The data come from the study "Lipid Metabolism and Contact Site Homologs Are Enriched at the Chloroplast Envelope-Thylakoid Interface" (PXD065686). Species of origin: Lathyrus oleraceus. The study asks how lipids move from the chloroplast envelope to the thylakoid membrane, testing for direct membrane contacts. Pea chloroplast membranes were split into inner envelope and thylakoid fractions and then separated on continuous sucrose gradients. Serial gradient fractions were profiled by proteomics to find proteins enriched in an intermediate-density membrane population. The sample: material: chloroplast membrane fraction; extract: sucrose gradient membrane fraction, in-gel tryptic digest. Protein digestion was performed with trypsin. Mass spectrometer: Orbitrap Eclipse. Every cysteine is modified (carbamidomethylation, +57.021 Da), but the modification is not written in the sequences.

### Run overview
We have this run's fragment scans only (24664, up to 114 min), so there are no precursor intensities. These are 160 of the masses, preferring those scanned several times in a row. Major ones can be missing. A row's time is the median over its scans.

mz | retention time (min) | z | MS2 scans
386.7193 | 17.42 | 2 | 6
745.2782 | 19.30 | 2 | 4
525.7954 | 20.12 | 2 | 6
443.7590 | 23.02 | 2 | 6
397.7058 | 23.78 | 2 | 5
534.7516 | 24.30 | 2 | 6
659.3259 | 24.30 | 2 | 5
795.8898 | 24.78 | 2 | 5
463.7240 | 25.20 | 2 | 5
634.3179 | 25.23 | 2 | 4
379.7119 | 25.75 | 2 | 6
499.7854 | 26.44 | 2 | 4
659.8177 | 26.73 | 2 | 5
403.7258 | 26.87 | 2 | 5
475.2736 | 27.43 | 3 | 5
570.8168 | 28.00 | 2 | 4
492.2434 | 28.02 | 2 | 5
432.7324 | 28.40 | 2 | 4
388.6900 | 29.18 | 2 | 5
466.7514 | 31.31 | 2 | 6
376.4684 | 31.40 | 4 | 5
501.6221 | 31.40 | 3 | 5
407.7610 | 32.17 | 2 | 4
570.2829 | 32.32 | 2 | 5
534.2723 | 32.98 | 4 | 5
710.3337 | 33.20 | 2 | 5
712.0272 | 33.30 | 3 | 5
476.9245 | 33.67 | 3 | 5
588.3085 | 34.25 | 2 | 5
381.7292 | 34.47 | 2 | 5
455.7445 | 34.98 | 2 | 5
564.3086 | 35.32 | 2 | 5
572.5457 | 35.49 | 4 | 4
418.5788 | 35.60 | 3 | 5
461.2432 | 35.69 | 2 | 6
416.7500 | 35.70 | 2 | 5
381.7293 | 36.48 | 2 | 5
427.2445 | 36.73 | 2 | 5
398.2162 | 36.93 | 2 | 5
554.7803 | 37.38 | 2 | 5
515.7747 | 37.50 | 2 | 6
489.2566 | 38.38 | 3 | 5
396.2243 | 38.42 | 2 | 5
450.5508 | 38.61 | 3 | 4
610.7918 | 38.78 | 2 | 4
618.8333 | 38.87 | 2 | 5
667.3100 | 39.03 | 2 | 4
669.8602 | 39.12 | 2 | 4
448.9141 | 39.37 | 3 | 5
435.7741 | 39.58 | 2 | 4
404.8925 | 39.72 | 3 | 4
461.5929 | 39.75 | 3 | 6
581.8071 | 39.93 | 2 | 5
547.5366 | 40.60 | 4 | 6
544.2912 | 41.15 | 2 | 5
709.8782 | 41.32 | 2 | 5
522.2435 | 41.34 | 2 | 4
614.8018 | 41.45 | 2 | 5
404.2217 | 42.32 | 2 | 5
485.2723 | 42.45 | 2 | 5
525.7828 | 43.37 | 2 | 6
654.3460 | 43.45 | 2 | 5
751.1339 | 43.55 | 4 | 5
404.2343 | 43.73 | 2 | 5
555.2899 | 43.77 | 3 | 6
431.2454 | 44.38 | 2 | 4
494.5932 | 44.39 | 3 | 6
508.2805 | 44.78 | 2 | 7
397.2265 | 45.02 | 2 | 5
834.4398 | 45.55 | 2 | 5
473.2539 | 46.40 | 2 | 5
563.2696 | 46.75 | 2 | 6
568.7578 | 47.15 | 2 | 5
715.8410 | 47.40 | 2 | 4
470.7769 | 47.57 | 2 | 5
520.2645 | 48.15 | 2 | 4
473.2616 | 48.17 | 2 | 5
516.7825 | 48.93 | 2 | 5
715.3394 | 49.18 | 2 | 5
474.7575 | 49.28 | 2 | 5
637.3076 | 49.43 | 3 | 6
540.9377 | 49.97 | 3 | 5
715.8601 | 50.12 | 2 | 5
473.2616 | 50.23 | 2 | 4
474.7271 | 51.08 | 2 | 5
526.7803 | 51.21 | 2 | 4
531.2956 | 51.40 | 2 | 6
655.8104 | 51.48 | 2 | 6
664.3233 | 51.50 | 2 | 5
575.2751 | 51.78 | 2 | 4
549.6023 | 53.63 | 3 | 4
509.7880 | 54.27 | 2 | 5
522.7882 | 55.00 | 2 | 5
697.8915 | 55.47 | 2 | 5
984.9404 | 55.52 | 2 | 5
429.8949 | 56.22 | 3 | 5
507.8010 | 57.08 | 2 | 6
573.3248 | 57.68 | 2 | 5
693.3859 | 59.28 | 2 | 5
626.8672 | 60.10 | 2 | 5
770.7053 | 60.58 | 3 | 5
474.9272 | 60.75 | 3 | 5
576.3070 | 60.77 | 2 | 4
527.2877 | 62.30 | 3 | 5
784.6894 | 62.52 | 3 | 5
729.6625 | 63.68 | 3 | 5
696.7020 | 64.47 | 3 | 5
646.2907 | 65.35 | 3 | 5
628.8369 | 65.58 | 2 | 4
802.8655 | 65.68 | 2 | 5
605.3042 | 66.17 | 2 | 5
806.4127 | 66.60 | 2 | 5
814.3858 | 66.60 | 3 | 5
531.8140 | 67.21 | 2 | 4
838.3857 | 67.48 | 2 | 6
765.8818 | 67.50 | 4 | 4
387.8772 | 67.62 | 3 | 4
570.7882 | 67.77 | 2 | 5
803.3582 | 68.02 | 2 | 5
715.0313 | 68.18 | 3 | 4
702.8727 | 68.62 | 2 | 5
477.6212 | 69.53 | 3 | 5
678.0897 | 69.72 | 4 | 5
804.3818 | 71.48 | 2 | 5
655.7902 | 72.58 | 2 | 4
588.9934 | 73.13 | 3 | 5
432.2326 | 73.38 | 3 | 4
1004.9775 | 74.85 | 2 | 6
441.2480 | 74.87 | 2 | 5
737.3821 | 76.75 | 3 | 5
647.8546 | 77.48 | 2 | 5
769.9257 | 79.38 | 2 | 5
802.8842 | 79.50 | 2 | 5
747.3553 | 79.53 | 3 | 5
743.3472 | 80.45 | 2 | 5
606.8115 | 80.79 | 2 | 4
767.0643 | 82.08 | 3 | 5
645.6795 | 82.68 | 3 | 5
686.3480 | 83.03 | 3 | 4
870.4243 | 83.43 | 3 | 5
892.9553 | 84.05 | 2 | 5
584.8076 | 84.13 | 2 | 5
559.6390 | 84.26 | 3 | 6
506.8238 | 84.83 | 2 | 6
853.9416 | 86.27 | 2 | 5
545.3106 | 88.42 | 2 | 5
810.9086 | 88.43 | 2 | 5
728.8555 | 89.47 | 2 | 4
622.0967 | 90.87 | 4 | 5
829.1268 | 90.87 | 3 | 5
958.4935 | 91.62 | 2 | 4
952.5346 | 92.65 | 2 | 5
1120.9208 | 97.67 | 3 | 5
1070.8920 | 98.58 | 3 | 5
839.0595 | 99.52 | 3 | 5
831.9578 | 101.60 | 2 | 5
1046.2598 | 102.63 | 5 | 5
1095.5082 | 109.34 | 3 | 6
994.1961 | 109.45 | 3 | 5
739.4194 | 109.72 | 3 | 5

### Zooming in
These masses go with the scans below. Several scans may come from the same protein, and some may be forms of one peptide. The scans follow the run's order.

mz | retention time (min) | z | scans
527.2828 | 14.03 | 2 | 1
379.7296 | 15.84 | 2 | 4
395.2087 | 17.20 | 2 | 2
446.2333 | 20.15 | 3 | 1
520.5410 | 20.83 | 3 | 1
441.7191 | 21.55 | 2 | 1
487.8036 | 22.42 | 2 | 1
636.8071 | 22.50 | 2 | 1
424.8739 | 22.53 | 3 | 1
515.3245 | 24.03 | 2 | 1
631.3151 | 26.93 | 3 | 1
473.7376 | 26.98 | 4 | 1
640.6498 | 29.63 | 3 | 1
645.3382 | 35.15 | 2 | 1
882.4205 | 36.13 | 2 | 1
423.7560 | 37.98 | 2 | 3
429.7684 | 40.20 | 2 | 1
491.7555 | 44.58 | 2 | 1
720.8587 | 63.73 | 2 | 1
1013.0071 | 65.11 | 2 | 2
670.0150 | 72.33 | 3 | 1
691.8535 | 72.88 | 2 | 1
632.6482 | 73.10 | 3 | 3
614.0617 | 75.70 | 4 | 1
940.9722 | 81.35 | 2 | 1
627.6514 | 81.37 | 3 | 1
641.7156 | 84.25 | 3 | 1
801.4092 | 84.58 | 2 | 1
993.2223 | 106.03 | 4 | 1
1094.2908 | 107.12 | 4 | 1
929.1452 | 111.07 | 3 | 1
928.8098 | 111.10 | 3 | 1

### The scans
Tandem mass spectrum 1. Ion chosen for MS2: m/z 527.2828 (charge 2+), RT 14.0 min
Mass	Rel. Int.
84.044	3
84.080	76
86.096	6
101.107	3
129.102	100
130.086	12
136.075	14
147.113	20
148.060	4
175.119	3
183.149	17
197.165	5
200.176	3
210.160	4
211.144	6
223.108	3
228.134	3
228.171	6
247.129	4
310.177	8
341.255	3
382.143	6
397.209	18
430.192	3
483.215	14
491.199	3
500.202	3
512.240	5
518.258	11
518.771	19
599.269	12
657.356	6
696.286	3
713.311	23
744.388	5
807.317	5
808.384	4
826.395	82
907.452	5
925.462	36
Suggested sequence: KVLNSDSYK 99%
Peak identities:
* 147.113 = y1
* 310.177 = y2
* 397.209 = y3
* 512.240 = y4
* 599.269 = y5
* 713.311 = y6
* 826.395 = y7
* 925.462 = y8
* 228.171 = b2
* 341.255 = b3
* 657.356 = b6
* 744.388 = b7
* 907.452 = b8
* 129.102 = y1-18
* 130.086 = y1-17
* 696.286 = y6-17
* 808.384 = y7-18
* 210.160 = b2-18
* 211.144 = b2-17
* 101.107 = a1
* 200.176 = a2
* 518.771 = precursor-17^2
* 228.134 = int(LN)
* 430.192 = int(LNSD)
* 84.080 = imm. K-17
* 86.096 = imm. L/I
* 136.075 = imm. Y

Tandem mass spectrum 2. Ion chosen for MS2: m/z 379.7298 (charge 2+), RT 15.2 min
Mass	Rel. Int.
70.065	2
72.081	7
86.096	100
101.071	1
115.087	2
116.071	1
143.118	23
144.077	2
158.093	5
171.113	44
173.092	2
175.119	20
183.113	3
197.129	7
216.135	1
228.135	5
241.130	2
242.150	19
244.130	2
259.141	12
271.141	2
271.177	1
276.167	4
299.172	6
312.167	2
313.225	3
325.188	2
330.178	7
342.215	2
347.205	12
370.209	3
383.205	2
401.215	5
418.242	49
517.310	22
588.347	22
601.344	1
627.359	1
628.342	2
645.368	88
Suggested sequence: IGAVAATR 99%
Peak identities:
* 175.119 = y1
* 276.167 = y2
* 347.205 = y3
* 418.242 = y4
* 517.310 = y5
* 588.347 = y6
* 645.368 = y7
* 171.113 = b2
* 242.150 = b3
* 158.093 = y1-17
* 259.141 = y2-17
* 330.178 = y3-17
* 401.215 = y4-17
* 627.359 = y7-18
* 628.342 = y7-17
* 143.118 = a2
* 173.092 = int(AT)
* 228.135 = int(GAV)
* 244.130 = int(AAT)
* 299.172 = int(GAVA)
* 72.081 = imm. V
* 86.096 = imm. L/I

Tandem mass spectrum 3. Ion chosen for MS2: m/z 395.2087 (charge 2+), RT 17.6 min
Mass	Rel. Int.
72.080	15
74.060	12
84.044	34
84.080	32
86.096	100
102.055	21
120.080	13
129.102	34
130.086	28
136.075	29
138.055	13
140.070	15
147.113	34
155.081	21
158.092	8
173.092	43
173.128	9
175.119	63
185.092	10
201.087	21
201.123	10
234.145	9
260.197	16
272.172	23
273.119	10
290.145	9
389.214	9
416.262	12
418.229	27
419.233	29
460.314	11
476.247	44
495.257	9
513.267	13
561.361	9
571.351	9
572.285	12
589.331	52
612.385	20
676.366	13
Suggested sequence: AELSVDR 99%
Peak identities:
* 175.119 = y1
* 290.145 = y2
* 389.214 = y3
* 476.247 = y4
* 589.331 = y5
* 201.087 = b2
* 158.092 = y1-17
* 273.119 = y2-17
* 173.092 = a2
* 173.128 = int(LS-28)
* 201.123 = int(LS)
* 72.080 = imm. V
* 84.044 = imm. E-18
* 86.096 = imm. L/I
* 102.055 = imm. E

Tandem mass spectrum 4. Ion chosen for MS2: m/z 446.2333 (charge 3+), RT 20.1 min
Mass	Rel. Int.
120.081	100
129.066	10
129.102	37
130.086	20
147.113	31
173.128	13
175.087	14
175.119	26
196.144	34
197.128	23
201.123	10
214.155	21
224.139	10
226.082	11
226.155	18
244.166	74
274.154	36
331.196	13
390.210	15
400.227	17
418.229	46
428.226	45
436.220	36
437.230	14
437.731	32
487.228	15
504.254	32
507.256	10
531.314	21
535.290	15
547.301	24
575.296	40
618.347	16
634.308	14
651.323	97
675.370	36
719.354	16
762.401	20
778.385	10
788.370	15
Suggested sequence: PRSSFSGSLSSPK 99%
Peak identities:
* 147.113 = y1
* 244.166 = y2
* 331.196 = y3
* 418.229 = y4
* 531.314 = y5
* 618.347 = y6
* 675.370 = y7
* 762.401 = y8
* 428.226 = b4
* 575.296 = b5
* 719.354 = b7
* 129.102 = y1-18
* 130.086 = y1-17
* 226.155 = y2-18
* 788.370 = b8-18
* 547.301 = a5
* 173.128 = int(SL-28)
* 201.123 = int(SL)
* 120.081 = imm. F

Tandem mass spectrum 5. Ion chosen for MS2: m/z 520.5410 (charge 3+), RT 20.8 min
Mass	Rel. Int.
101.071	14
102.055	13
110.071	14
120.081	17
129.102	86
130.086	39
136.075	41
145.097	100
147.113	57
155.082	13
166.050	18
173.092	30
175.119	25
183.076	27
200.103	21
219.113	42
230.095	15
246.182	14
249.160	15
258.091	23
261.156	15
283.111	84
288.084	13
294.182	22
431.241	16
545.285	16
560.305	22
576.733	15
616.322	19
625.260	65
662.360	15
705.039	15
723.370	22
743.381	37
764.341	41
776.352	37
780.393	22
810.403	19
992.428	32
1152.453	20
Suggested sequence: M[Oxidation]YPCSECANHFK 99%
Peak identities:
* 147.113 = y1
* 294.182 = y2
* 431.241 = y3
* 545.285 = y4
* 616.322 = y5
* 776.352 = y6
* 992.428 = y8
* 1152.453 = y9
* 576.733 = y9^2
* 625.260 = y10^2
* 129.102 = y1-18
* 130.086 = y1-17
* 283.111 = a2
* 230.095 = int(PC-28)
* 258.091 = int(PC)
* 102.055 = imm. E
* 110.071 = imm. H
* 120.081 = imm. F
* 136.075 = imm. Y

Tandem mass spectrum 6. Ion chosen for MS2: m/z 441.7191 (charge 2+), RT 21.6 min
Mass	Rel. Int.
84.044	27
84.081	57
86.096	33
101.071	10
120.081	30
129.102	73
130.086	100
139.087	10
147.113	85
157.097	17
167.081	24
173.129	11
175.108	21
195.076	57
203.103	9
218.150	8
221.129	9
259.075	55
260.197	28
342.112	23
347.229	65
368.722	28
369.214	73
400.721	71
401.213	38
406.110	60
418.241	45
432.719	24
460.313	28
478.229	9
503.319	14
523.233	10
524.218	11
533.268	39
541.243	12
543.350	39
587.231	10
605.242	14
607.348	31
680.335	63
Suggested sequence: TTFDSVGR 90%
Peak identities:
* 418.241 = y4
* 533.268 = y5
* 680.335 = y6
* 203.103 = b2
* 401.213 = y4-17
* 175.108 = a2
* 432.719 = precursor-18^2
* 120.081 = imm. F

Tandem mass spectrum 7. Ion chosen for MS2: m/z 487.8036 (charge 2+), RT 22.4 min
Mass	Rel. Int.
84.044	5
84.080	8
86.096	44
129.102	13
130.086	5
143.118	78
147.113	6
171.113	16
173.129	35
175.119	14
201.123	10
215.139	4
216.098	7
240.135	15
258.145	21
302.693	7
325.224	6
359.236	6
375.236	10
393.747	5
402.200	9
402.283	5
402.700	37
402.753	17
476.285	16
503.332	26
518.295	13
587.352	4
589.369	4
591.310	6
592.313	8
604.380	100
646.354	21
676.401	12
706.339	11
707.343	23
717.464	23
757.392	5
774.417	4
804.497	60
Suggested sequence: GLSITTVRK 99%
Peak identities:
* 147.113 = y1
* 402.283 = y3
* 503.332 = y4
* 604.380 = y5
* 302.693 = y5^2
* 717.464 = y6
* 359.236 = y6^2
* 804.497 = y7
* 402.753 = y7^2
* 171.113 = b2
* 258.145 = b3
* 129.102 = y1-18
* 130.086 = y1-17
* 587.352 = y5-17
* 393.747 = y7-18^2
* 240.135 = b3-18
* 143.118 = a2
* 173.129 = int(LS-28)
* 201.123 = int(LS)
* 215.139 = int(IT)
* 84.080 = imm. K-17
* 86.096 = imm. L/I

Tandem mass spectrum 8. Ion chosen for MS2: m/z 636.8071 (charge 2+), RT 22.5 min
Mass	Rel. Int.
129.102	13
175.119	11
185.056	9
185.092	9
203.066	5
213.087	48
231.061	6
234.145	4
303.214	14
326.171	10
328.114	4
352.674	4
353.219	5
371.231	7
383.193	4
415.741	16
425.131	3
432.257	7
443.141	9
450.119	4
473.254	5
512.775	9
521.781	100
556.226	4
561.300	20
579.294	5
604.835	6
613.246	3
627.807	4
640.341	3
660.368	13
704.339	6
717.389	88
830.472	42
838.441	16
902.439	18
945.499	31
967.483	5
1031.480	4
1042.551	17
Suggested sequence: DDPDLGVEEKR 99%
Peak identities:
* 175.119 = y1
* 303.214 = y2
* 432.257 = y3
* 561.300 = y4
* 660.368 = y5
* 717.389 = y6
* 830.472 = y7
* 415.741 = y7^2
* 945.499 = y8
* 473.254 = y8^2
* 1042.551 = y9
* 521.781 = y9^2
* 579.294 = y10^2
* 231.061 = b2
* 328.114 = b3
* 443.141 = b4
* 556.226 = b5
* 613.246 = b6
* 512.775 = y9-18^2
* 425.131 = b4-18
* 203.066 = a2
* 627.807 = precursor-18^2
* 185.092 = int(DP-28)
* 213.087 = int(DP)
* 326.171 = int(PDL)
* 383.193 = int(PDLG)

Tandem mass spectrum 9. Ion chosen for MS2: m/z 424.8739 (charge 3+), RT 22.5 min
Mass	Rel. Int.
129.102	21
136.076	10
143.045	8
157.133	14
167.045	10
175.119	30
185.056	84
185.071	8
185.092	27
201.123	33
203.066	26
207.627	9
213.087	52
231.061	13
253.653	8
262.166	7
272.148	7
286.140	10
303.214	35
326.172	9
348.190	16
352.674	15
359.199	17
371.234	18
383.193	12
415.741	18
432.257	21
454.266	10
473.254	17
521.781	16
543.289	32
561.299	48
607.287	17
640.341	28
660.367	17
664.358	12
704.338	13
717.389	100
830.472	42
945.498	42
The same neutral mass as scan 8, at another charge and at about the same time. Shared peaks include that scan's y4, y5, y6, y7, y7^2, y8, y8^2 and y9^2.
Suggested sequence: DDPDLGVEEKR 99%
Peak identities:
* 175.119 = y1
* 303.214 = y2
* 432.257 = y3
* 561.299 = y4
* 660.367 = y5
* 717.389 = y6
* 359.199 = y6^2
* 830.472 = y7
* 415.741 = y7^2
* 945.498 = y8
* 473.254 = y8^2
* 521.781 = y9^2
* 348.190 = y9^3
* 231.061 = b2
* 207.627 = y3-18^2
* 543.289 = y4-18
* 272.148 = y4-18^2
* 203.066 = a2
* 185.092 = int(DP-28)
* 213.087 = int(DP)
* 286.140 = int(DLG)
* 326.172 = int(PDL)
* 383.193 = int(PDLG)

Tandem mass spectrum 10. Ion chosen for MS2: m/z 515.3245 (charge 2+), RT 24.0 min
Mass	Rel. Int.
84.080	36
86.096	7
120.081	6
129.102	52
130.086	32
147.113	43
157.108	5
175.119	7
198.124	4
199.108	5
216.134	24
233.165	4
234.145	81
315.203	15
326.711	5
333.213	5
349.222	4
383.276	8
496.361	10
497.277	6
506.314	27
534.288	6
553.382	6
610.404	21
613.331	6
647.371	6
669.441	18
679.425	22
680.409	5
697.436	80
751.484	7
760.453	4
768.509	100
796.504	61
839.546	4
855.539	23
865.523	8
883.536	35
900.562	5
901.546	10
Suggested sequence: RLILGGSVSK 99%
Peak identities:
* 147.113 = y1
* 234.145 = y2
* 333.213 = y3
* 534.288 = y6
* 647.371 = y7
* 760.453 = y8
* 383.276 = b3
* 496.361 = b4
* 553.382 = b5
* 610.404 = b6
* 697.436 = b7
* 349.222 = b7^2
* 796.504 = b8
* 883.536 = b9
* 129.102 = y1-18
* 130.086 = y1-17
* 216.134 = y2-18
* 315.203 = y3-18
* 679.425 = b7-18
* 680.409 = b7-17
* 865.523 = b9-18
* 669.441 = a7
* 768.509 = a8
* 855.539 = a9
* 84.080 = imm. K-17
* 86.096 = imm. L/I

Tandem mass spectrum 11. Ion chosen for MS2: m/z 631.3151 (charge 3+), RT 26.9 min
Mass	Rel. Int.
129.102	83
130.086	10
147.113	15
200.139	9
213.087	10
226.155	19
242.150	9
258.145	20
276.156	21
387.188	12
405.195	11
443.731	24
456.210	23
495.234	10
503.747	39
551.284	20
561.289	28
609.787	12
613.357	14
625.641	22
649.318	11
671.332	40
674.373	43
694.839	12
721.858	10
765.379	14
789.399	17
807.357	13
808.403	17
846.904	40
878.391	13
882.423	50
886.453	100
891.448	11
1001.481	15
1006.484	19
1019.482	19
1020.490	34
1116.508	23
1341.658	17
Suggested sequence: KAYSTPKDDPDLGVEEK 99%
Peak identities:
* 147.113 = y1
* 276.156 = y2
* 405.195 = y3
* 561.289 = y5
* 674.373 = y6
* 789.399 = y7
* 886.453 = y8
* 443.731 = y8^2
* 1001.481 = y9
* 1116.508 = y10
* 1341.658 = y12
* 671.332 = y12^2
* 721.858 = y13^2
* 846.904 = y15^2
* 882.423 = y16^2
* 200.139 = b2
* 551.284 = b5
* 1006.484 = b9
* 503.747 = b9^2
* 609.787 = b11^2
* 694.839 = b13^2
* 129.102 = y1-18
* 130.086 = y1-17
* 258.145 = y2-18
* 387.188 = y3-18
* 495.234 = b9-17^2
* 625.641 = precursor-17^3
* 213.087 = int(DP)
* 226.155 = int(PK)
* 456.210 = int(PKDD)

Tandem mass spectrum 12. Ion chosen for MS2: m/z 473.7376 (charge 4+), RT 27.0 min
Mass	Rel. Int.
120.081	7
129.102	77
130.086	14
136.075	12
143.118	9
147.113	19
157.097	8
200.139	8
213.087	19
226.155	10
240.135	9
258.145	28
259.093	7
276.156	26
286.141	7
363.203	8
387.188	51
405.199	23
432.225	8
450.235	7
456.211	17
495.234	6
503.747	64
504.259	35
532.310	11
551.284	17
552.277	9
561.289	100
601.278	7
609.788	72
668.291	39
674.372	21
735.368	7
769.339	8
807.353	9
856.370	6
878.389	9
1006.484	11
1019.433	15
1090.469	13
The same neutral mass as scan 11, at another charge and at about the same time. Recurring here: that scan's b9, b9^2, b11^2, y1, y2, y3, y5 and y6.
Suggested sequence: KAYSTPKDDPDLGVEEK 99%
Peak identities:
* 147.113 = y1
* 276.156 = y2
* 405.199 = y3
* 561.289 = y5
* 674.372 = y6
* 200.139 = b2
* 363.203 = b3
* 450.235 = b4
* 551.284 = b5
* 1006.484 = b9
* 503.747 = b9^2
* 552.277 = b10^2
* 609.788 = b11^2
* 129.102 = y1-18
* 130.086 = y1-17
* 258.145 = y2-18
* 387.188 = y3-18
* 432.225 = b4-18
* 495.234 = b9-17^2
* 601.278 = b11-17^2
* 735.368 = b14-18^2
* 157.097 = int(GV)
* 213.087 = int(DP)
* 226.155 = int(PK)
* 259.093 = int(EE)
* 286.141 = int(STP)
* 456.211 = int(PKDD)
* 668.291 = int(PKDDPD)
* 136.075 = imm. Y

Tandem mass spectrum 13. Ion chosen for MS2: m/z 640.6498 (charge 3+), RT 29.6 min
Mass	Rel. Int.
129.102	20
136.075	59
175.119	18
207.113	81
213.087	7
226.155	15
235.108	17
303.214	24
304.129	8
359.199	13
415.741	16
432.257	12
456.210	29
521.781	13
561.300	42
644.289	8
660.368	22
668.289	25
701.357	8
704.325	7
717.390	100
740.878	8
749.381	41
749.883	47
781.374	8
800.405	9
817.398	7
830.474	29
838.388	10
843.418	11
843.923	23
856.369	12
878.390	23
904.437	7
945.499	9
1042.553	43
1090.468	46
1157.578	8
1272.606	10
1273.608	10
Against scan 9, this peptide measures about 647.33 Da heavier. Recurring here: that scan's y4, y5, y6, y6^2, y7, y7^2, y8 and y9^2. Moved by the same mass: that scan's b2 to 878.390 (b8 here).
Suggested sequence: AYSTPKDDPDLGVEEKR 99%
Peak identities:
* 175.119 = y1
* 303.214 = y2
* 432.257 = y3
* 561.300 = y4
* 660.368 = y5
* 717.390 = y6
* 359.199 = y6^2
* 830.474 = y7
* 415.741 = y7^2
* 945.499 = y8
* 1042.553 = y9
* 521.781 = y9^2
* 1157.578 = y10
* 1272.606 = y11
* 749.381 = y13^2
* 843.418 = y15^2
* 235.108 = b2
* 878.390 = b8
* 1090.468 = b10
* 304.129 = b3-18
* 207.113 = a2
* 213.087 = int(DP)
* 226.155 = int(PK)
* 456.210 = int(PKDD)
* 668.289 = int(PKDDPD)
* 136.075 = imm. Y
* 749.883 = y13^2+i
* 1273.608 = y11+i

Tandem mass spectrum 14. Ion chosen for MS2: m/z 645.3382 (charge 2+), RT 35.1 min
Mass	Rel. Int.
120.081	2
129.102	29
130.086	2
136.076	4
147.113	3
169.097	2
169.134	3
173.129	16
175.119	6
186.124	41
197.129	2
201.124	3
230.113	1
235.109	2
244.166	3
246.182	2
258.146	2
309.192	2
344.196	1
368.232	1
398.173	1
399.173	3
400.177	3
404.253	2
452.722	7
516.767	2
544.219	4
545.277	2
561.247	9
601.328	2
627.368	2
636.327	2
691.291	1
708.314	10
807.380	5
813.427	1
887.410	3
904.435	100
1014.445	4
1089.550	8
Suggested sequence: SIGKPVFPCER 99%
Peak identities:
* 175.119 = y1
* 561.247 = y4
* 708.314 = y5
* 807.380 = y6
* 904.435 = y7
* 452.722 = y7^2
* 516.767 = y8^2
* 1089.550 = y9
* 545.277 = y9^2
* 201.124 = b2
* 258.146 = b3
* 544.219 = y4-17
* 691.291 = y5-17
* 887.410 = y7-17
* 368.232 = b4-18
* 173.129 = a2
* 636.327 = precursor-18^2
* 169.134 = int(PV-28)
* 186.124 = int(GK)
* 197.129 = int(PV)
* 344.196 = int(PVF)
* 120.081 = imm. F

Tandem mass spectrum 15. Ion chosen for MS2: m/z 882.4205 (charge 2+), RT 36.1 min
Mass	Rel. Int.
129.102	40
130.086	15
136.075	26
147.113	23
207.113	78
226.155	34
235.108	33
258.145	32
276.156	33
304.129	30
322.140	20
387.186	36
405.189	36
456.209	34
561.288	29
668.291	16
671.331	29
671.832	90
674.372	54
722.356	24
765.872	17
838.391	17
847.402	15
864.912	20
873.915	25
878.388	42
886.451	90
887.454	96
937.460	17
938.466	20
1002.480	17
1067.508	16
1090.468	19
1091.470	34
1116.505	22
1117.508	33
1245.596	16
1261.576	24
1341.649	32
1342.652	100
Relative to scan 12, this peptide measures about 128.09 Da lighter. Shared peaks include scan 12's y1, y2, y5 and y6. Moved by the same mass: scan 12's b3 to 235.108 (b2 here), b4 to 322.140 (b3 here), b9 to 878.388 (b8 here).
Suggested sequence: AYSTPKDDPDLGVEEK 99%
Peak identities:
* 147.113 = y1
* 276.156 = y2
* 561.288 = y5
* 674.372 = y6
* 886.451 = y8
* 1116.505 = y10
* 1341.649 = y12
* 671.331 = y12^2
* 235.108 = b2
* 322.140 = b3
* 878.388 = b8
* 1090.468 = b10
* 129.102 = y1-18
* 130.086 = y1-17
* 258.145 = y2-18
* 387.186 = y3-18
* 838.391 = y15-17^2
* 304.129 = b3-18
* 207.113 = a2
* 873.915 = precursor-17^2
* 226.155 = int(PK)
* 456.209 = int(PKDD)
* 668.291 = int(PKDDPD)
* 136.075 = imm. Y
* 887.454 = y8+i

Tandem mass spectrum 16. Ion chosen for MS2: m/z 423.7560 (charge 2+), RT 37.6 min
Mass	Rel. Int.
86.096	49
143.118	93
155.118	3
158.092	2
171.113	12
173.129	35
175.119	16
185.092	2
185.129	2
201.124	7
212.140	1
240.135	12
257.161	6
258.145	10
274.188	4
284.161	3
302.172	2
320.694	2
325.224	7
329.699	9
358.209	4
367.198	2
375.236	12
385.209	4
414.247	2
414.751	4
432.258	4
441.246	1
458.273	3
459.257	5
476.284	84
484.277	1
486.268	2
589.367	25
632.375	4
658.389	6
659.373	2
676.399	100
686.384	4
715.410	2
Against scan 7, this peptide measures about 128.10 Da lighter. Recurring here: that scan's b2 and b3. Moved by the same mass: that scan's y3 to 274.188 (y2 here), y4 to 375.236 (y3 here), y5 to 476.284 (y4 here), y6 to 589.367 (y5 here), y7 to 676.399 (y6 here).
Suggested sequence: GLSITTVR 99%
Peak identities:
* 175.119 = y1
* 274.188 = y2
* 375.236 = y3
* 476.284 = y4
* 589.367 = y5
* 676.399 = y6
* 171.113 = b2
* 258.145 = b3
* 158.092 = y1-17
* 257.161 = y2-17
* 358.209 = y3-17
* 458.273 = y4-18
* 459.257 = y4-17
* 658.389 = y6-18
* 659.373 = y6-17
* 329.699 = y6-18^2
* 240.135 = b3-18
* 143.118 = a2
* 414.751 = precursor-18^2
* 173.129 = int(LS-28)
* 201.124 = int(LS)
* 284.161 = int(SIT-18)
* 302.172 = int(SIT)
* 86.096 = imm. L/I

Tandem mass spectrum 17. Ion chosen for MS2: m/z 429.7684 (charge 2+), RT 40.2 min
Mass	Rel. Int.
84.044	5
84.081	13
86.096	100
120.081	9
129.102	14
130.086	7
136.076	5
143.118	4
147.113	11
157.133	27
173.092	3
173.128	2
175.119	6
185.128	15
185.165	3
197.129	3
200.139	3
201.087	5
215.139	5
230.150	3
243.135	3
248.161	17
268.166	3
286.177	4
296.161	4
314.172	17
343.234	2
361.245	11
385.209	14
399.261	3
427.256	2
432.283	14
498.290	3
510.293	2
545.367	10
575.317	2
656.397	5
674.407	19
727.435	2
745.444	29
Suggested sequence: IAEIALTK 99%
Peak identities:
* 147.113 = y1
* 248.161 = y2
* 361.245 = y3
* 432.283 = y4
* 545.367 = y5
* 674.407 = y6
* 745.444 = y7
* 185.128 = b2
* 314.172 = b3
* 427.256 = b4
* 498.290 = b5
* 129.102 = y1-18
* 130.086 = y1-17
* 230.150 = y2-18
* 343.234 = y3-18
* 656.397 = y6-18
* 727.435 = y7-18
* 296.161 = b3-18
* 157.133 = a2
* 286.177 = a3
* 399.261 = a4
* 173.092 = int(AE-28)
* 197.129 = int(LT-18)
* 201.087 = int(AE)
* 215.139 = int(LT)
* 243.135 = int(EI)
* 385.209 = int(AEIA)
* 84.044 = imm. E-18
* 84.081 = imm. K-17
* 86.096 = imm. L/I

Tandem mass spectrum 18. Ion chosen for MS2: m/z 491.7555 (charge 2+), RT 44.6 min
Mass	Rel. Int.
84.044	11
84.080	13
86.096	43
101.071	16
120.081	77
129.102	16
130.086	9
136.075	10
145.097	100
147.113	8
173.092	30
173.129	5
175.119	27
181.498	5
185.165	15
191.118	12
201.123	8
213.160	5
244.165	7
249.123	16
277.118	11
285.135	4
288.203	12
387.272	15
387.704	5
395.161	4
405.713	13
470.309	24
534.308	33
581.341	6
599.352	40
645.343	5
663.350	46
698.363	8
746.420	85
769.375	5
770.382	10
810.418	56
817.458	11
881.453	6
Suggested sequence: TAFEM[Oxidation]VIR 99%
Peak identities:
* 175.119 = y1
* 288.203 = y2
* 387.272 = y3
* 534.308 = y4
* 663.350 = y5
* 810.418 = y6
* 405.713 = y6^2
* 881.453 = y7
* 173.092 = b2
* 470.309 = y4-64
* 599.352 = y5-64
* 645.343 = y5-18
* 746.420 = y6-64
* 817.458 = y7-64
* 145.097 = a2
* 185.165 = int(VI-28)
* 213.160 = int(VI)
* 249.123 = int(FE-28)
* 277.118 = int(FE)
* 84.044 = imm. E-18
* 86.096 = imm. L/I
* 120.081 = imm. F

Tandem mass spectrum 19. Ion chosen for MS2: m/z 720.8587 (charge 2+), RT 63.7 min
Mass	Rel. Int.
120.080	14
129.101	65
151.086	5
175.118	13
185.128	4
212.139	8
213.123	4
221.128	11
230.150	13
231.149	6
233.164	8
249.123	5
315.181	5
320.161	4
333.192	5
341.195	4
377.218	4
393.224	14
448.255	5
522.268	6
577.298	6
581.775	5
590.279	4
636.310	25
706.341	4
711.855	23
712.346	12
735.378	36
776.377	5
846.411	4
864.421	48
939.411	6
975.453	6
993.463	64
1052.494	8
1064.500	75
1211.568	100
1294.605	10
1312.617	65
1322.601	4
Suggested sequence: KTFAEEVNEAFR 99%
Peak identities:
* 175.118 = y1
* 393.224 = y3
* 522.268 = y4
* 636.310 = y5
* 735.378 = y6
* 864.421 = y7
* 993.463 = y8
* 1064.500 = y9
* 1211.568 = y10
* 1312.617 = y11
* 230.150 = b2
* 377.218 = b3
* 448.255 = b4
* 577.298 = b5
* 706.341 = b6
* 846.411 = y7-18
* 975.453 = y8-18
* 1294.605 = y11-18
* 212.139 = b2-18
* 213.123 = b2-17
* 711.855 = precursor-18^2
* 712.346 = precursor-17^2
* 221.128 = int(TF-28)
* 249.123 = int(TF)
* 320.161 = int(TFA)
* 120.080 = imm. F

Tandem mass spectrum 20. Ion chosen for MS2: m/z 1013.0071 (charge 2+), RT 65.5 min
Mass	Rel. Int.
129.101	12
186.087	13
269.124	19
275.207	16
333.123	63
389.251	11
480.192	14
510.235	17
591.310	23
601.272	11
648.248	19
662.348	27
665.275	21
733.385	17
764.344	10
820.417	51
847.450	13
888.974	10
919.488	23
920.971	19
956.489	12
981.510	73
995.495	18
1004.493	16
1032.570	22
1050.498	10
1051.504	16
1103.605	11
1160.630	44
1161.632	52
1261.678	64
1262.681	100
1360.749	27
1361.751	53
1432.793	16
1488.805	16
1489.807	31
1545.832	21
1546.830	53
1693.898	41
Suggested sequence: NAM[Oxidation]FGGAVTGALVSAASN[Deamidated]NKK 85%; alternatively NAM[Oxidation]FGGAVTGALVSAASNN[Deamidated]KK 15%
Peak identities under the best match:
* 275.207 = y2
* 389.251 = y3
* 591.310 = y5
* 662.348 = y6
* 733.385 = y7
* 820.417 = y8
* 919.488 = y9
* 1032.570 = y10
* 1103.605 = y11
* 1160.630 = y12
* 1261.678 = y13
* 1360.749 = y14
* 1488.805 = y16
* 1545.832 = y17
* 186.087 = b2
* 333.123 = b3
* 480.192 = b4
* 665.275 = b7
* 764.344 = b8
* 129.101 = y1-18
* 269.124 = b3-64
* 601.272 = b7-64
* 648.248 = b7-17
* 1004.493 = precursor-17^2
* 1161.632 = y12+i

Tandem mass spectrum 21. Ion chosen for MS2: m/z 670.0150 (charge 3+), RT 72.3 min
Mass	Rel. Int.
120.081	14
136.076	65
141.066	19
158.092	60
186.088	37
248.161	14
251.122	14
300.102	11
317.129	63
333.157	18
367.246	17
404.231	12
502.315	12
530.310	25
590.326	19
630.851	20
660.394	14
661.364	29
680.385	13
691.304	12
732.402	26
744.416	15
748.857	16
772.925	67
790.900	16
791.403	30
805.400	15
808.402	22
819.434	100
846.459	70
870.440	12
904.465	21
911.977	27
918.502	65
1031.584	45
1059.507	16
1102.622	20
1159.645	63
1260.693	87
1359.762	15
Suggested sequence: NAMFGGAVTGALVSAASNNKK 99%
Peak identities:
* 590.326 = y5
* 661.364 = y6
* 732.402 = y7
* 819.434 = y8
* 918.502 = y9
* 1031.584 = y10
* 1102.622 = y11
* 1159.645 = y12
* 1260.693 = y13
* 630.851 = y13^2
* 1359.762 = y14
* 680.385 = y14^2
* 744.416 = y16^2
* 772.925 = y17^2
* 846.459 = y18^2
* 911.977 = y19^2
* 186.088 = b2
* 317.129 = b3
* 300.102 = b3-17
* 158.092 = a2
* 333.157 = int(FGGA)
* 120.081 = imm. F
Apparently also in the isolation window: RPIYYDEGTRPM[Oxidation]LYDEGLEITK [z=4] - y2 248.161, b3 367.246, b4 530.310, y6 660.394, b6 808.402, y8 904.465

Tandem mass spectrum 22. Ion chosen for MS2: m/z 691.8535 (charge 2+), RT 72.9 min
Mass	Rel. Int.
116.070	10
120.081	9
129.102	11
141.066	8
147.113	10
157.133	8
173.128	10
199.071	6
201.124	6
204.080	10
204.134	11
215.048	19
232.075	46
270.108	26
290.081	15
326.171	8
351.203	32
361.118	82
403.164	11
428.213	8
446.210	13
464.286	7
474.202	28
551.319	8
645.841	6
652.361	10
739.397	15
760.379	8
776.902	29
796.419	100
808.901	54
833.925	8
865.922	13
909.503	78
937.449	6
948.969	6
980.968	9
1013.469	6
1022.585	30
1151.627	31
Suggested sequence: ACEIIGSTSIFGK 99%
Peak identities:
* 147.113 = y1
* 204.134 = y2
* 351.203 = y3
* 464.286 = y4
* 551.319 = y5
* 652.361 = y6
* 739.397 = y7
* 796.419 = y8
* 909.503 = y9
* 1022.585 = y10
* 1151.627 = y11
* 232.075 = b2
* 361.118 = b3
* 474.202 = b4
* 129.102 = y1-18
* 204.080 = a2
* 173.128 = int(SI-28)
* 201.124 = int(SI)
* 290.081 = int(CE)
* 403.164 = int(CEI)
* 120.081 = imm. F

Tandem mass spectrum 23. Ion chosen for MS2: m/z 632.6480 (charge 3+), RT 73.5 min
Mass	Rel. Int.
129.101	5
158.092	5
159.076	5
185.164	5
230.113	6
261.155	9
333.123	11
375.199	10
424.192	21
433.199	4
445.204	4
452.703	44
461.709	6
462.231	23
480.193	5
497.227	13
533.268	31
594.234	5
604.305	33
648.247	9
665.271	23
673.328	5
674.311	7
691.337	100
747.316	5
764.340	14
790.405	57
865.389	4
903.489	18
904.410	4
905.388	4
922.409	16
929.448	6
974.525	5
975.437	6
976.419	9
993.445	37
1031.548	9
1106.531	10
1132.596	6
Against scan 20, the neutral mass is about 129.08 Da lighter. Recurring here: scan 20's b3, b4, b7 and b8. Shifted by that mass: scan 20's y5 to 462.231 (y4 here), y6 to 533.268 (y5 here), y7 to 604.305 (y6 here), y8 to 691.337 (y7 here), y9 to 790.405 (y8 here).
Suggested sequence: NAM[Oxidation]FGGAVTGALVSAASNNK 99%
Peak identities:
* 261.155 = y2
* 375.199 = y3
* 462.231 = y4
* 533.268 = y5
* 604.305 = y6
* 691.337 = y7
* 790.405 = y8
* 903.489 = y9
* 974.525 = y10
* 1031.548 = y11
* 1132.596 = y12
* 333.123 = b3
* 480.193 = b4
* 594.234 = b6
* 665.271 = b7
* 764.340 = b8
* 865.389 = b9
* 922.409 = b10
* 993.445 = b11
* 1106.531 = b12
* 129.101 = y1-18
* 445.204 = y4-17
* 673.328 = y7-18
* 674.311 = y7-17
* 648.247 = b7-17
* 747.316 = b8-17
* 905.388 = b10-17
* 929.448 = b11-64
* 975.437 = b11-18
* 976.419 = b11-17
* 158.092 = a2
* 159.076 = int(TG)
* 230.113 = int(TGA)

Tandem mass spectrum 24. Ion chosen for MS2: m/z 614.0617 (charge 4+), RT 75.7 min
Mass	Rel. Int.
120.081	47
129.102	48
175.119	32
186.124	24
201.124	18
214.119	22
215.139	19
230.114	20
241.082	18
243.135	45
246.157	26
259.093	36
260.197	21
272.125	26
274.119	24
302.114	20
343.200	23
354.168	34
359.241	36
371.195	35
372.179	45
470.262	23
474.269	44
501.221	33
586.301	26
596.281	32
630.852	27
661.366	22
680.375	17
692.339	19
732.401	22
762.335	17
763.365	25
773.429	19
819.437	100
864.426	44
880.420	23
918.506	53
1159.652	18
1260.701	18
Compared with scan 21, this peptide measures about 445.19 Da heavier. The peaks in common include that scan's y6, y7, y8, y9, y12, y13, y13^2 and y14^2. Moved by the same mass: scan 21's b3 to 762.335 (b6 here).
Suggested sequence: DWKNAM[Oxidation]FGGAVTGALVSAASNNKK 90%
Peak identities:
* 661.366 = y6
* 732.401 = y7
* 819.437 = y8
* 918.506 = y9
* 1159.652 = y12
* 1260.701 = y13
* 630.852 = y13^2
* 680.375 = y14^2
* 302.114 = b2
* 762.335 = b6
* 129.102 = y1-18
* 274.119 = a2
* 230.114 = int(TGA)
* 343.200 = int(TGAL)
* 120.081 = imm. F

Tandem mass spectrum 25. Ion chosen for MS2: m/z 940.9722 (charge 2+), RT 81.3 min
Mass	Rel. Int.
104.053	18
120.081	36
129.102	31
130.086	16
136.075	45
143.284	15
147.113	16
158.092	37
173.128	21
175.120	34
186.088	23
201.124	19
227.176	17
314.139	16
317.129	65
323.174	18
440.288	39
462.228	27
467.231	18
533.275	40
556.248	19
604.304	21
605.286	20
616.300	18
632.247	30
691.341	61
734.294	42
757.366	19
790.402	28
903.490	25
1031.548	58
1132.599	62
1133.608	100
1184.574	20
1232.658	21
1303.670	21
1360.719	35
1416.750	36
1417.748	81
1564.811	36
Suggested sequence: NAMFGGAVTGALVSAASNNK isolated at M+1 99%
Peak identities:
* 147.113 = y1
* 462.228 = y4
* 533.275 = y5
* 604.304 = y6
* 691.341 = y7
* 790.402 = y8
* 903.490 = y9
* 1031.548 = y11
* 1132.599 = y12
* 1416.750 = y16
* 186.088 = b2
* 317.129 = b3
* 129.102 = y1-18
* 130.086 = y1-17
* 632.247 = b7-17
* 158.092 = a2
* 173.128 = int(VT-28)
* 201.124 = int(VT)
* 104.053 = imm. M
* 120.081 = imm. F
* 1133.608 = y12+i
* 1417.748 = y16+i

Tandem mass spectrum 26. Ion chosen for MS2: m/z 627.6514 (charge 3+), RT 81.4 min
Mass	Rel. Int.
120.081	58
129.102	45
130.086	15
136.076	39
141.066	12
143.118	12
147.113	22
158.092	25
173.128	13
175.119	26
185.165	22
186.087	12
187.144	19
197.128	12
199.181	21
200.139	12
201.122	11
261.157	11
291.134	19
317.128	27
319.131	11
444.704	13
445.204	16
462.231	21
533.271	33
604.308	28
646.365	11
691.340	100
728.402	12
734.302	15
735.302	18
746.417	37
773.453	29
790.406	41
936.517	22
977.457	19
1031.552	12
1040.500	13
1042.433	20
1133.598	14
Suggested sequence: NAMFGGAVTGALVSAASNNK isolated at M+1 99%
Peak identities:
* 147.113 = y1
* 261.157 = y2
* 462.231 = y4
* 533.271 = y5
* 604.308 = y6
* 691.340 = y7
* 790.406 = y8
* 1031.552 = y11
* 186.087 = b2
* 317.128 = b3
* 977.457 = b11
* 129.102 = y1-18
* 130.086 = y1-17
* 445.204 = y4-17
* 158.092 = a2
* 173.128 = int(VT-28)
* 201.122 = int(VT)
* 120.081 = imm. F

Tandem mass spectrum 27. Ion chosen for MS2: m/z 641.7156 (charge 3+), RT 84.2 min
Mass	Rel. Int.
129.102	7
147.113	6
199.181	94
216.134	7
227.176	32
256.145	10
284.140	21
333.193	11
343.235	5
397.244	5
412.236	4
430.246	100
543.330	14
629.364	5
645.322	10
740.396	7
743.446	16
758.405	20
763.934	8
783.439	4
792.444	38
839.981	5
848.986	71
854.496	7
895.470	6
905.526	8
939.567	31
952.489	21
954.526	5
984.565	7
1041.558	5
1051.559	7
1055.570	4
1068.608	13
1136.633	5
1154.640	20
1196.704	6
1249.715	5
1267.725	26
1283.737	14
Suggested sequence: LILGGSVSKEPVTVIPWK 99%
Peak identities:
* 147.113 = y1
* 333.193 = y2
* 430.246 = y3
* 543.330 = y4
* 743.446 = y6
* 939.567 = y8
* 1068.608 = y9
* 1196.704 = y10
* 1283.737 = y11
* 763.934 = y14^2
* 792.444 = y15^2
* 848.986 = y16^2
* 905.526 = y17^2
* 227.176 = b2
* 984.565 = b10
* 129.102 = y1-18
* 412.236 = y3-18
* 783.439 = y15-18^2
* 839.981 = y16-18^2
* 199.181 = a2
* 216.134 = int(SK)
* 256.145 = int(PW-28)
* 284.140 = int(PW)
* 397.244 = int(PVTV)

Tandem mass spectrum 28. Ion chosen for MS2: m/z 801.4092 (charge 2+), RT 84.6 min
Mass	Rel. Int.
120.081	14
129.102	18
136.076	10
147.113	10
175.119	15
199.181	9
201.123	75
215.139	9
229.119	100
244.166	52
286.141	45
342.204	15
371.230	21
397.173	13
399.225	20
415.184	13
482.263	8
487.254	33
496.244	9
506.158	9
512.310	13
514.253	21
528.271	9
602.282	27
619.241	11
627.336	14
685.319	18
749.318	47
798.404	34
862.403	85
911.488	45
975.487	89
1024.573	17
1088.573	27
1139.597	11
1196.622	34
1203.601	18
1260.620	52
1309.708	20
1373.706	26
Suggested sequence: VELGDILLM[Oxidation]DGGEPK 99%
Peak identities:
* 147.113 = y1
* 244.166 = y2
* 487.254 = y5
* 602.282 = y6
* 749.318 = y7
* 862.403 = y8
* 975.487 = y9
* 1088.573 = y10
* 1203.601 = y11
* 1260.620 = y12
* 1373.706 = y13
* 229.119 = b2
* 342.204 = b3
* 399.225 = b4
* 514.253 = b5
* 627.336 = b6
* 129.102 = y1-18
* 685.319 = y7-64
* 798.404 = y8-64
* 911.488 = y9-64
* 1024.573 = y10-64
* 1139.597 = y11-64
* 1196.622 = y12-64
* 1309.708 = y13-64
* 496.244 = b5-18
* 201.123 = a2
* 371.230 = a4
* 286.141 = int(LGD)
* 415.184 = int(ELGD)

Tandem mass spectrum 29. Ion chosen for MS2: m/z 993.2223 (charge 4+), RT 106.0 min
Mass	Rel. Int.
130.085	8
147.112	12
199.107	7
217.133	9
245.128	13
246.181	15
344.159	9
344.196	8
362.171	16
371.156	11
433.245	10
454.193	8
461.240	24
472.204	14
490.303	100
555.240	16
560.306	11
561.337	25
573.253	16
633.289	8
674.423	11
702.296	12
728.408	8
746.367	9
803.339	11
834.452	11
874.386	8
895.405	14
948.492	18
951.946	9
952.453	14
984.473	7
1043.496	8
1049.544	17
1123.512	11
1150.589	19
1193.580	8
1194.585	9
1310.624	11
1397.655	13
Suggested sequence: GDIPTYVVGVNADAYTHADDIISNASCTTNCLAPFVK 90%
Peak identities:
* 147.112 = y1
* 246.181 = y2
* 490.303 = y4
* 561.337 = y5
* 674.423 = y6
* 834.452 = y7
* 948.492 = y8
* 1049.544 = y9
* 1150.589 = y10
* 1310.624 = y11
* 1397.655 = y12
* 746.367 = b7
* 1194.585 = b23^2
* 130.085 = y1-17
* 199.107 = int(PT)
* 217.133 = int(PF-28)
* 245.128 = int(PF)
* 344.159 = int(PTY-18)
* 344.196 = int(PFV)
* 362.171 = int(PTY)
* 461.240 = int(PTYV)
* 560.306 = int(PTYVV)

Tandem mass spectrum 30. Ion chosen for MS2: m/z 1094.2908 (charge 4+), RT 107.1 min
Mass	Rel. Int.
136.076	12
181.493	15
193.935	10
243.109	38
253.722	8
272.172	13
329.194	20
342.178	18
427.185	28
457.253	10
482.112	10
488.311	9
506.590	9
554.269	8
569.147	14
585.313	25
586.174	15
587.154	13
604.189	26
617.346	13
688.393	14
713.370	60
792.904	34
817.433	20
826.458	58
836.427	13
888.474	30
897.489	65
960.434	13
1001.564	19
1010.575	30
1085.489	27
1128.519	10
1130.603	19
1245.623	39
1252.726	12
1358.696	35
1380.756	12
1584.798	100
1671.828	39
Suggested sequence: NQVQTIVEGSGSTRPSSDYDPAPDVDYLQELLAIQQQGPR isolated at M+2 90%
Peak identities:
* 272.172 = y2
* 329.194 = y3
* 457.253 = y4
* 585.313 = y5
* 713.370 = y6
* 826.458 = y7
* 897.489 = y8
* 1010.575 = y9
* 1380.756 = y12
* 243.109 = b2
* 342.178 = b3
* 427.185 = int(PDVD)
* 136.076 = imm. Y

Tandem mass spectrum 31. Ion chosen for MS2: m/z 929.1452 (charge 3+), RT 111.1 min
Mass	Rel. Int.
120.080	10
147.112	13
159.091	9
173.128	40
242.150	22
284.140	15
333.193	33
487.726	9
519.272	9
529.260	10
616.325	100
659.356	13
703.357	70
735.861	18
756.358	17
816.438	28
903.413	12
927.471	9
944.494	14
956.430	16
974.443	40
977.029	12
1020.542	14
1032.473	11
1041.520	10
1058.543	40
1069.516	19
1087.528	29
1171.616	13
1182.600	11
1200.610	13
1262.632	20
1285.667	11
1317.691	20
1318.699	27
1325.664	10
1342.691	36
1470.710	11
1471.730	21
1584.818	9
Suggested sequence: LQSTEGTGEAILLEGNLNQISPWWK isolated at M+1 99%
Peak identities:
* 147.112 = y1
* 333.193 = y2
* 519.272 = y3
* 616.325 = y4
* 703.357 = y5
* 816.438 = y6
* 944.494 = y7
* 1058.543 = y8
* 1285.667 = y10
* 1342.691 = y11
* 1471.730 = y12
* 1584.818 = y13
* 242.150 = b2
* 903.413 = b9
* 974.443 = b10
* 1087.528 = b11
* 1200.610 = b12
* 927.471 = y7-17
* 1041.520 = y8-17
* 1325.664 = y11-17
* 756.358 = b8-18
* 956.430 = b10-18
* 1069.516 = b11-18
* 1182.600 = b12-18
* 284.140 = int(PW)
* 159.091 = imm. W

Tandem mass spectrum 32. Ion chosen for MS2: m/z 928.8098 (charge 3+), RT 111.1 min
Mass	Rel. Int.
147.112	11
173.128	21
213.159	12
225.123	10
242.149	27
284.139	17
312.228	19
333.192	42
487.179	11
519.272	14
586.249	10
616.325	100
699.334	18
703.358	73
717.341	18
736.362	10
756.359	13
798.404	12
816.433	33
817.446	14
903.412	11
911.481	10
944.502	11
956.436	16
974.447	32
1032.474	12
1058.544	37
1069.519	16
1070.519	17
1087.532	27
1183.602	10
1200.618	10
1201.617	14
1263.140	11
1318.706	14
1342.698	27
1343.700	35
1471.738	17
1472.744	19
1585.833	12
Suggested sequence: LQSTEGTGEAILLEGNLNQISPWWK 99%
Peak identities:
* 147.112 = y1
* 333.192 = y2
* 519.272 = y3
* 616.325 = y4
* 703.358 = y5
* 816.433 = y6
* 944.502 = y7
* 1058.544 = y8
* 1342.698 = y11
* 1471.738 = y12
* 736.362 = y12^2
* 242.149 = b2
* 717.341 = b7
* 903.412 = b9
* 974.447 = b10
* 1087.532 = b11
* 1200.618 = b12
* 1263.140 = y23-18^2
* 225.123 = b2-17
* 699.334 = b7-18
* 756.359 = b8-18
* 956.436 = b10-18
* 1069.519 = b11-18
* 1070.519 = b11-17
* 1183.602 = b12-17
* 284.139 = int(PW)
* 1201.617 = b12+i
* 1343.700 = y11+i
* 1472.744 = y12+i

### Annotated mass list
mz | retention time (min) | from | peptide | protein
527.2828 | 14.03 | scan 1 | KVLNSDSYK | Ras- protein RABA5d (A0A9D5B6A8)
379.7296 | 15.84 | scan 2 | IGAVAATR | OEP16
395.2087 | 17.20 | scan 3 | AELSVDR | Ras- protein RABA5d (A0A9D5B6A8)
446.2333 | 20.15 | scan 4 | PRSSFSGSLSSPK | OEP16
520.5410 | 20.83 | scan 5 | M[Oxidation]YPCSECANHFK | Sulfhydryl oxidase (A0A9D4XI92)
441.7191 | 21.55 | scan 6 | TTFDSVGR | Ras- protein RABA5d (A0A9D5B6A8)
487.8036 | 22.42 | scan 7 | GLSITTVRK | Ascorbate transporter (A0A9D4XMV0)
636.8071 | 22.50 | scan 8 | DDPDLGVEEKR | Ascorbate transporter (A0A9D4XMV0)
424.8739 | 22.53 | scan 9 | DDPDLGVEEKR | Ascorbate transporter (A0A9D4XMV0)
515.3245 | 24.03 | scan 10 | RLILGGSVSK | Ascorbate transporter (A0A9D4XMV0)
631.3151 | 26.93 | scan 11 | KAYSTPKDDPDLGVEEK | Ascorbate transporter (A0A9D4XMV0)
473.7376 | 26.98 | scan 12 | KAYSTPKDDPDLGVEEK | Ascorbate transporter (A0A9D4XMV0)
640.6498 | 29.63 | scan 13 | AYSTPKDDPDLGVEEKR | Ascorbate transporter (A0A9D4XMV0)
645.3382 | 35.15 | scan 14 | SIGKPVFPCER | Sulfhydryl oxidase (A0A9D4XI92)
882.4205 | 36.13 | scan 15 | AYSTPKDDPDLGVEEK | Ascorbate transporter (A0A9D4XMV0)
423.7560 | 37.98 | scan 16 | GLSITTVR | Ascorbate transporter (A0A9D4XMV0)
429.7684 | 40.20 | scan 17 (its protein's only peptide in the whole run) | IAEIALTK | RAP domain-containing protein (A0A9D5AWW3) (rests on one peptide)
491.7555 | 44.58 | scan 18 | TAFEM[Oxidation]VIR | Ras- protein RABA5d (A0A9D5B6A8)
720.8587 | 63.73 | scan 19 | KTFAEEVNEAFR | GAPA
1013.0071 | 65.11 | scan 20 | NAM[Oxidation]FGGAVTGALVSAASN[Deamidated]NKK (site uncertain) | OEP16
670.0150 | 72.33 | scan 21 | NAMFGGAVTGALVSAASNNKK | OEP16
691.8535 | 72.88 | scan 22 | ACEIIGSTSIFGK | Sulfhydryl oxidase (A0A9D4XI92)
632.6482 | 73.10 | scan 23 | NAM[Oxidation]FGGAVTGALVSAASNNK | OEP16
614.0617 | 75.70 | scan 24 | DWKNAM[Oxidation]FGGAVTGALVSAASNNKK | OEP16
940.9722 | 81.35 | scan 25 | NAMFGGAVTGALVSAASNNK isolated at M+1 | OEP16
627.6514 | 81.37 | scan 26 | NAMFGGAVTGALVSAASNNK isolated at M+1 | OEP16
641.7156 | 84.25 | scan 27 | LILGGSVSKEPVTVIPWK | Ascorbate transporter (A0A9D4XMV0)
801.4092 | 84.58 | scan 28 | VELGDILLM[Oxidation]DGGEPK | glutamate N-acetyltransferase (A0A9D4W3I3)
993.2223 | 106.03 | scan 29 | GDIPTYVVGVNADAYTHADDIISNASCTTNCLAPFVK | GAPA
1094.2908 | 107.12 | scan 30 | NQVQTIVEGSGSTRPSSDYDPAPDVDYLQELLAIQQQGPR isolated at M+2 | Uncharacterized protein (A0A9D4X7F9)
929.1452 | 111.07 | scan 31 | LQSTEGTGEAILLEGNLNQISPWWK isolated at M+1 | Ascorbate transporter (A0A9D4XMV0)
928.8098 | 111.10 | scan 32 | LQSTEGTGEAILLEGNLNQISPWWK | Ascorbate transporter (A0A9D4XMV0)

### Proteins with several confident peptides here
- Scans 1, 3, 6 and 18: 4 peptides of Ras- protein RABA5d (KIW84_035883, A0A9D5B6A8). These scans cover residues 99-106, 165-172 and 181-196 of its 218 residues.
- Scans 2, 4, 20, 21, 23, 24, 25 and 26: 5 peptides of Outer envelope pore protein 16, chloroplastic (OEP16, Q41050). These scans cover residues 2-14, 36-43 and 99-122 of its 146 residues.
- Scans 5, 14 and 22: 3 peptides of Sulfhydryl oxidase (KIW84_044609, A0A9D4XI92). These scans cover residues 59-70, 100-110 and 124-136 of its 137 residues.
- Scans 7, 8, 9, 10, 11, 12, 13, 15, 16, 27, 31 and 32: 9 peptides of Ascorbate transporter (KIW84_045294, A0A9D4XMV0). These scans cover residues 149-173, 356-391 and 464-472 of its 588 residues.
- Scans 19 and 29: 2 peptides of Glyceraldehyde-3-phosphate dehydrogenase A, chloroplastic (GAPA, P12858). These scans cover residues 196-232 and 321-332 of its 405 residues.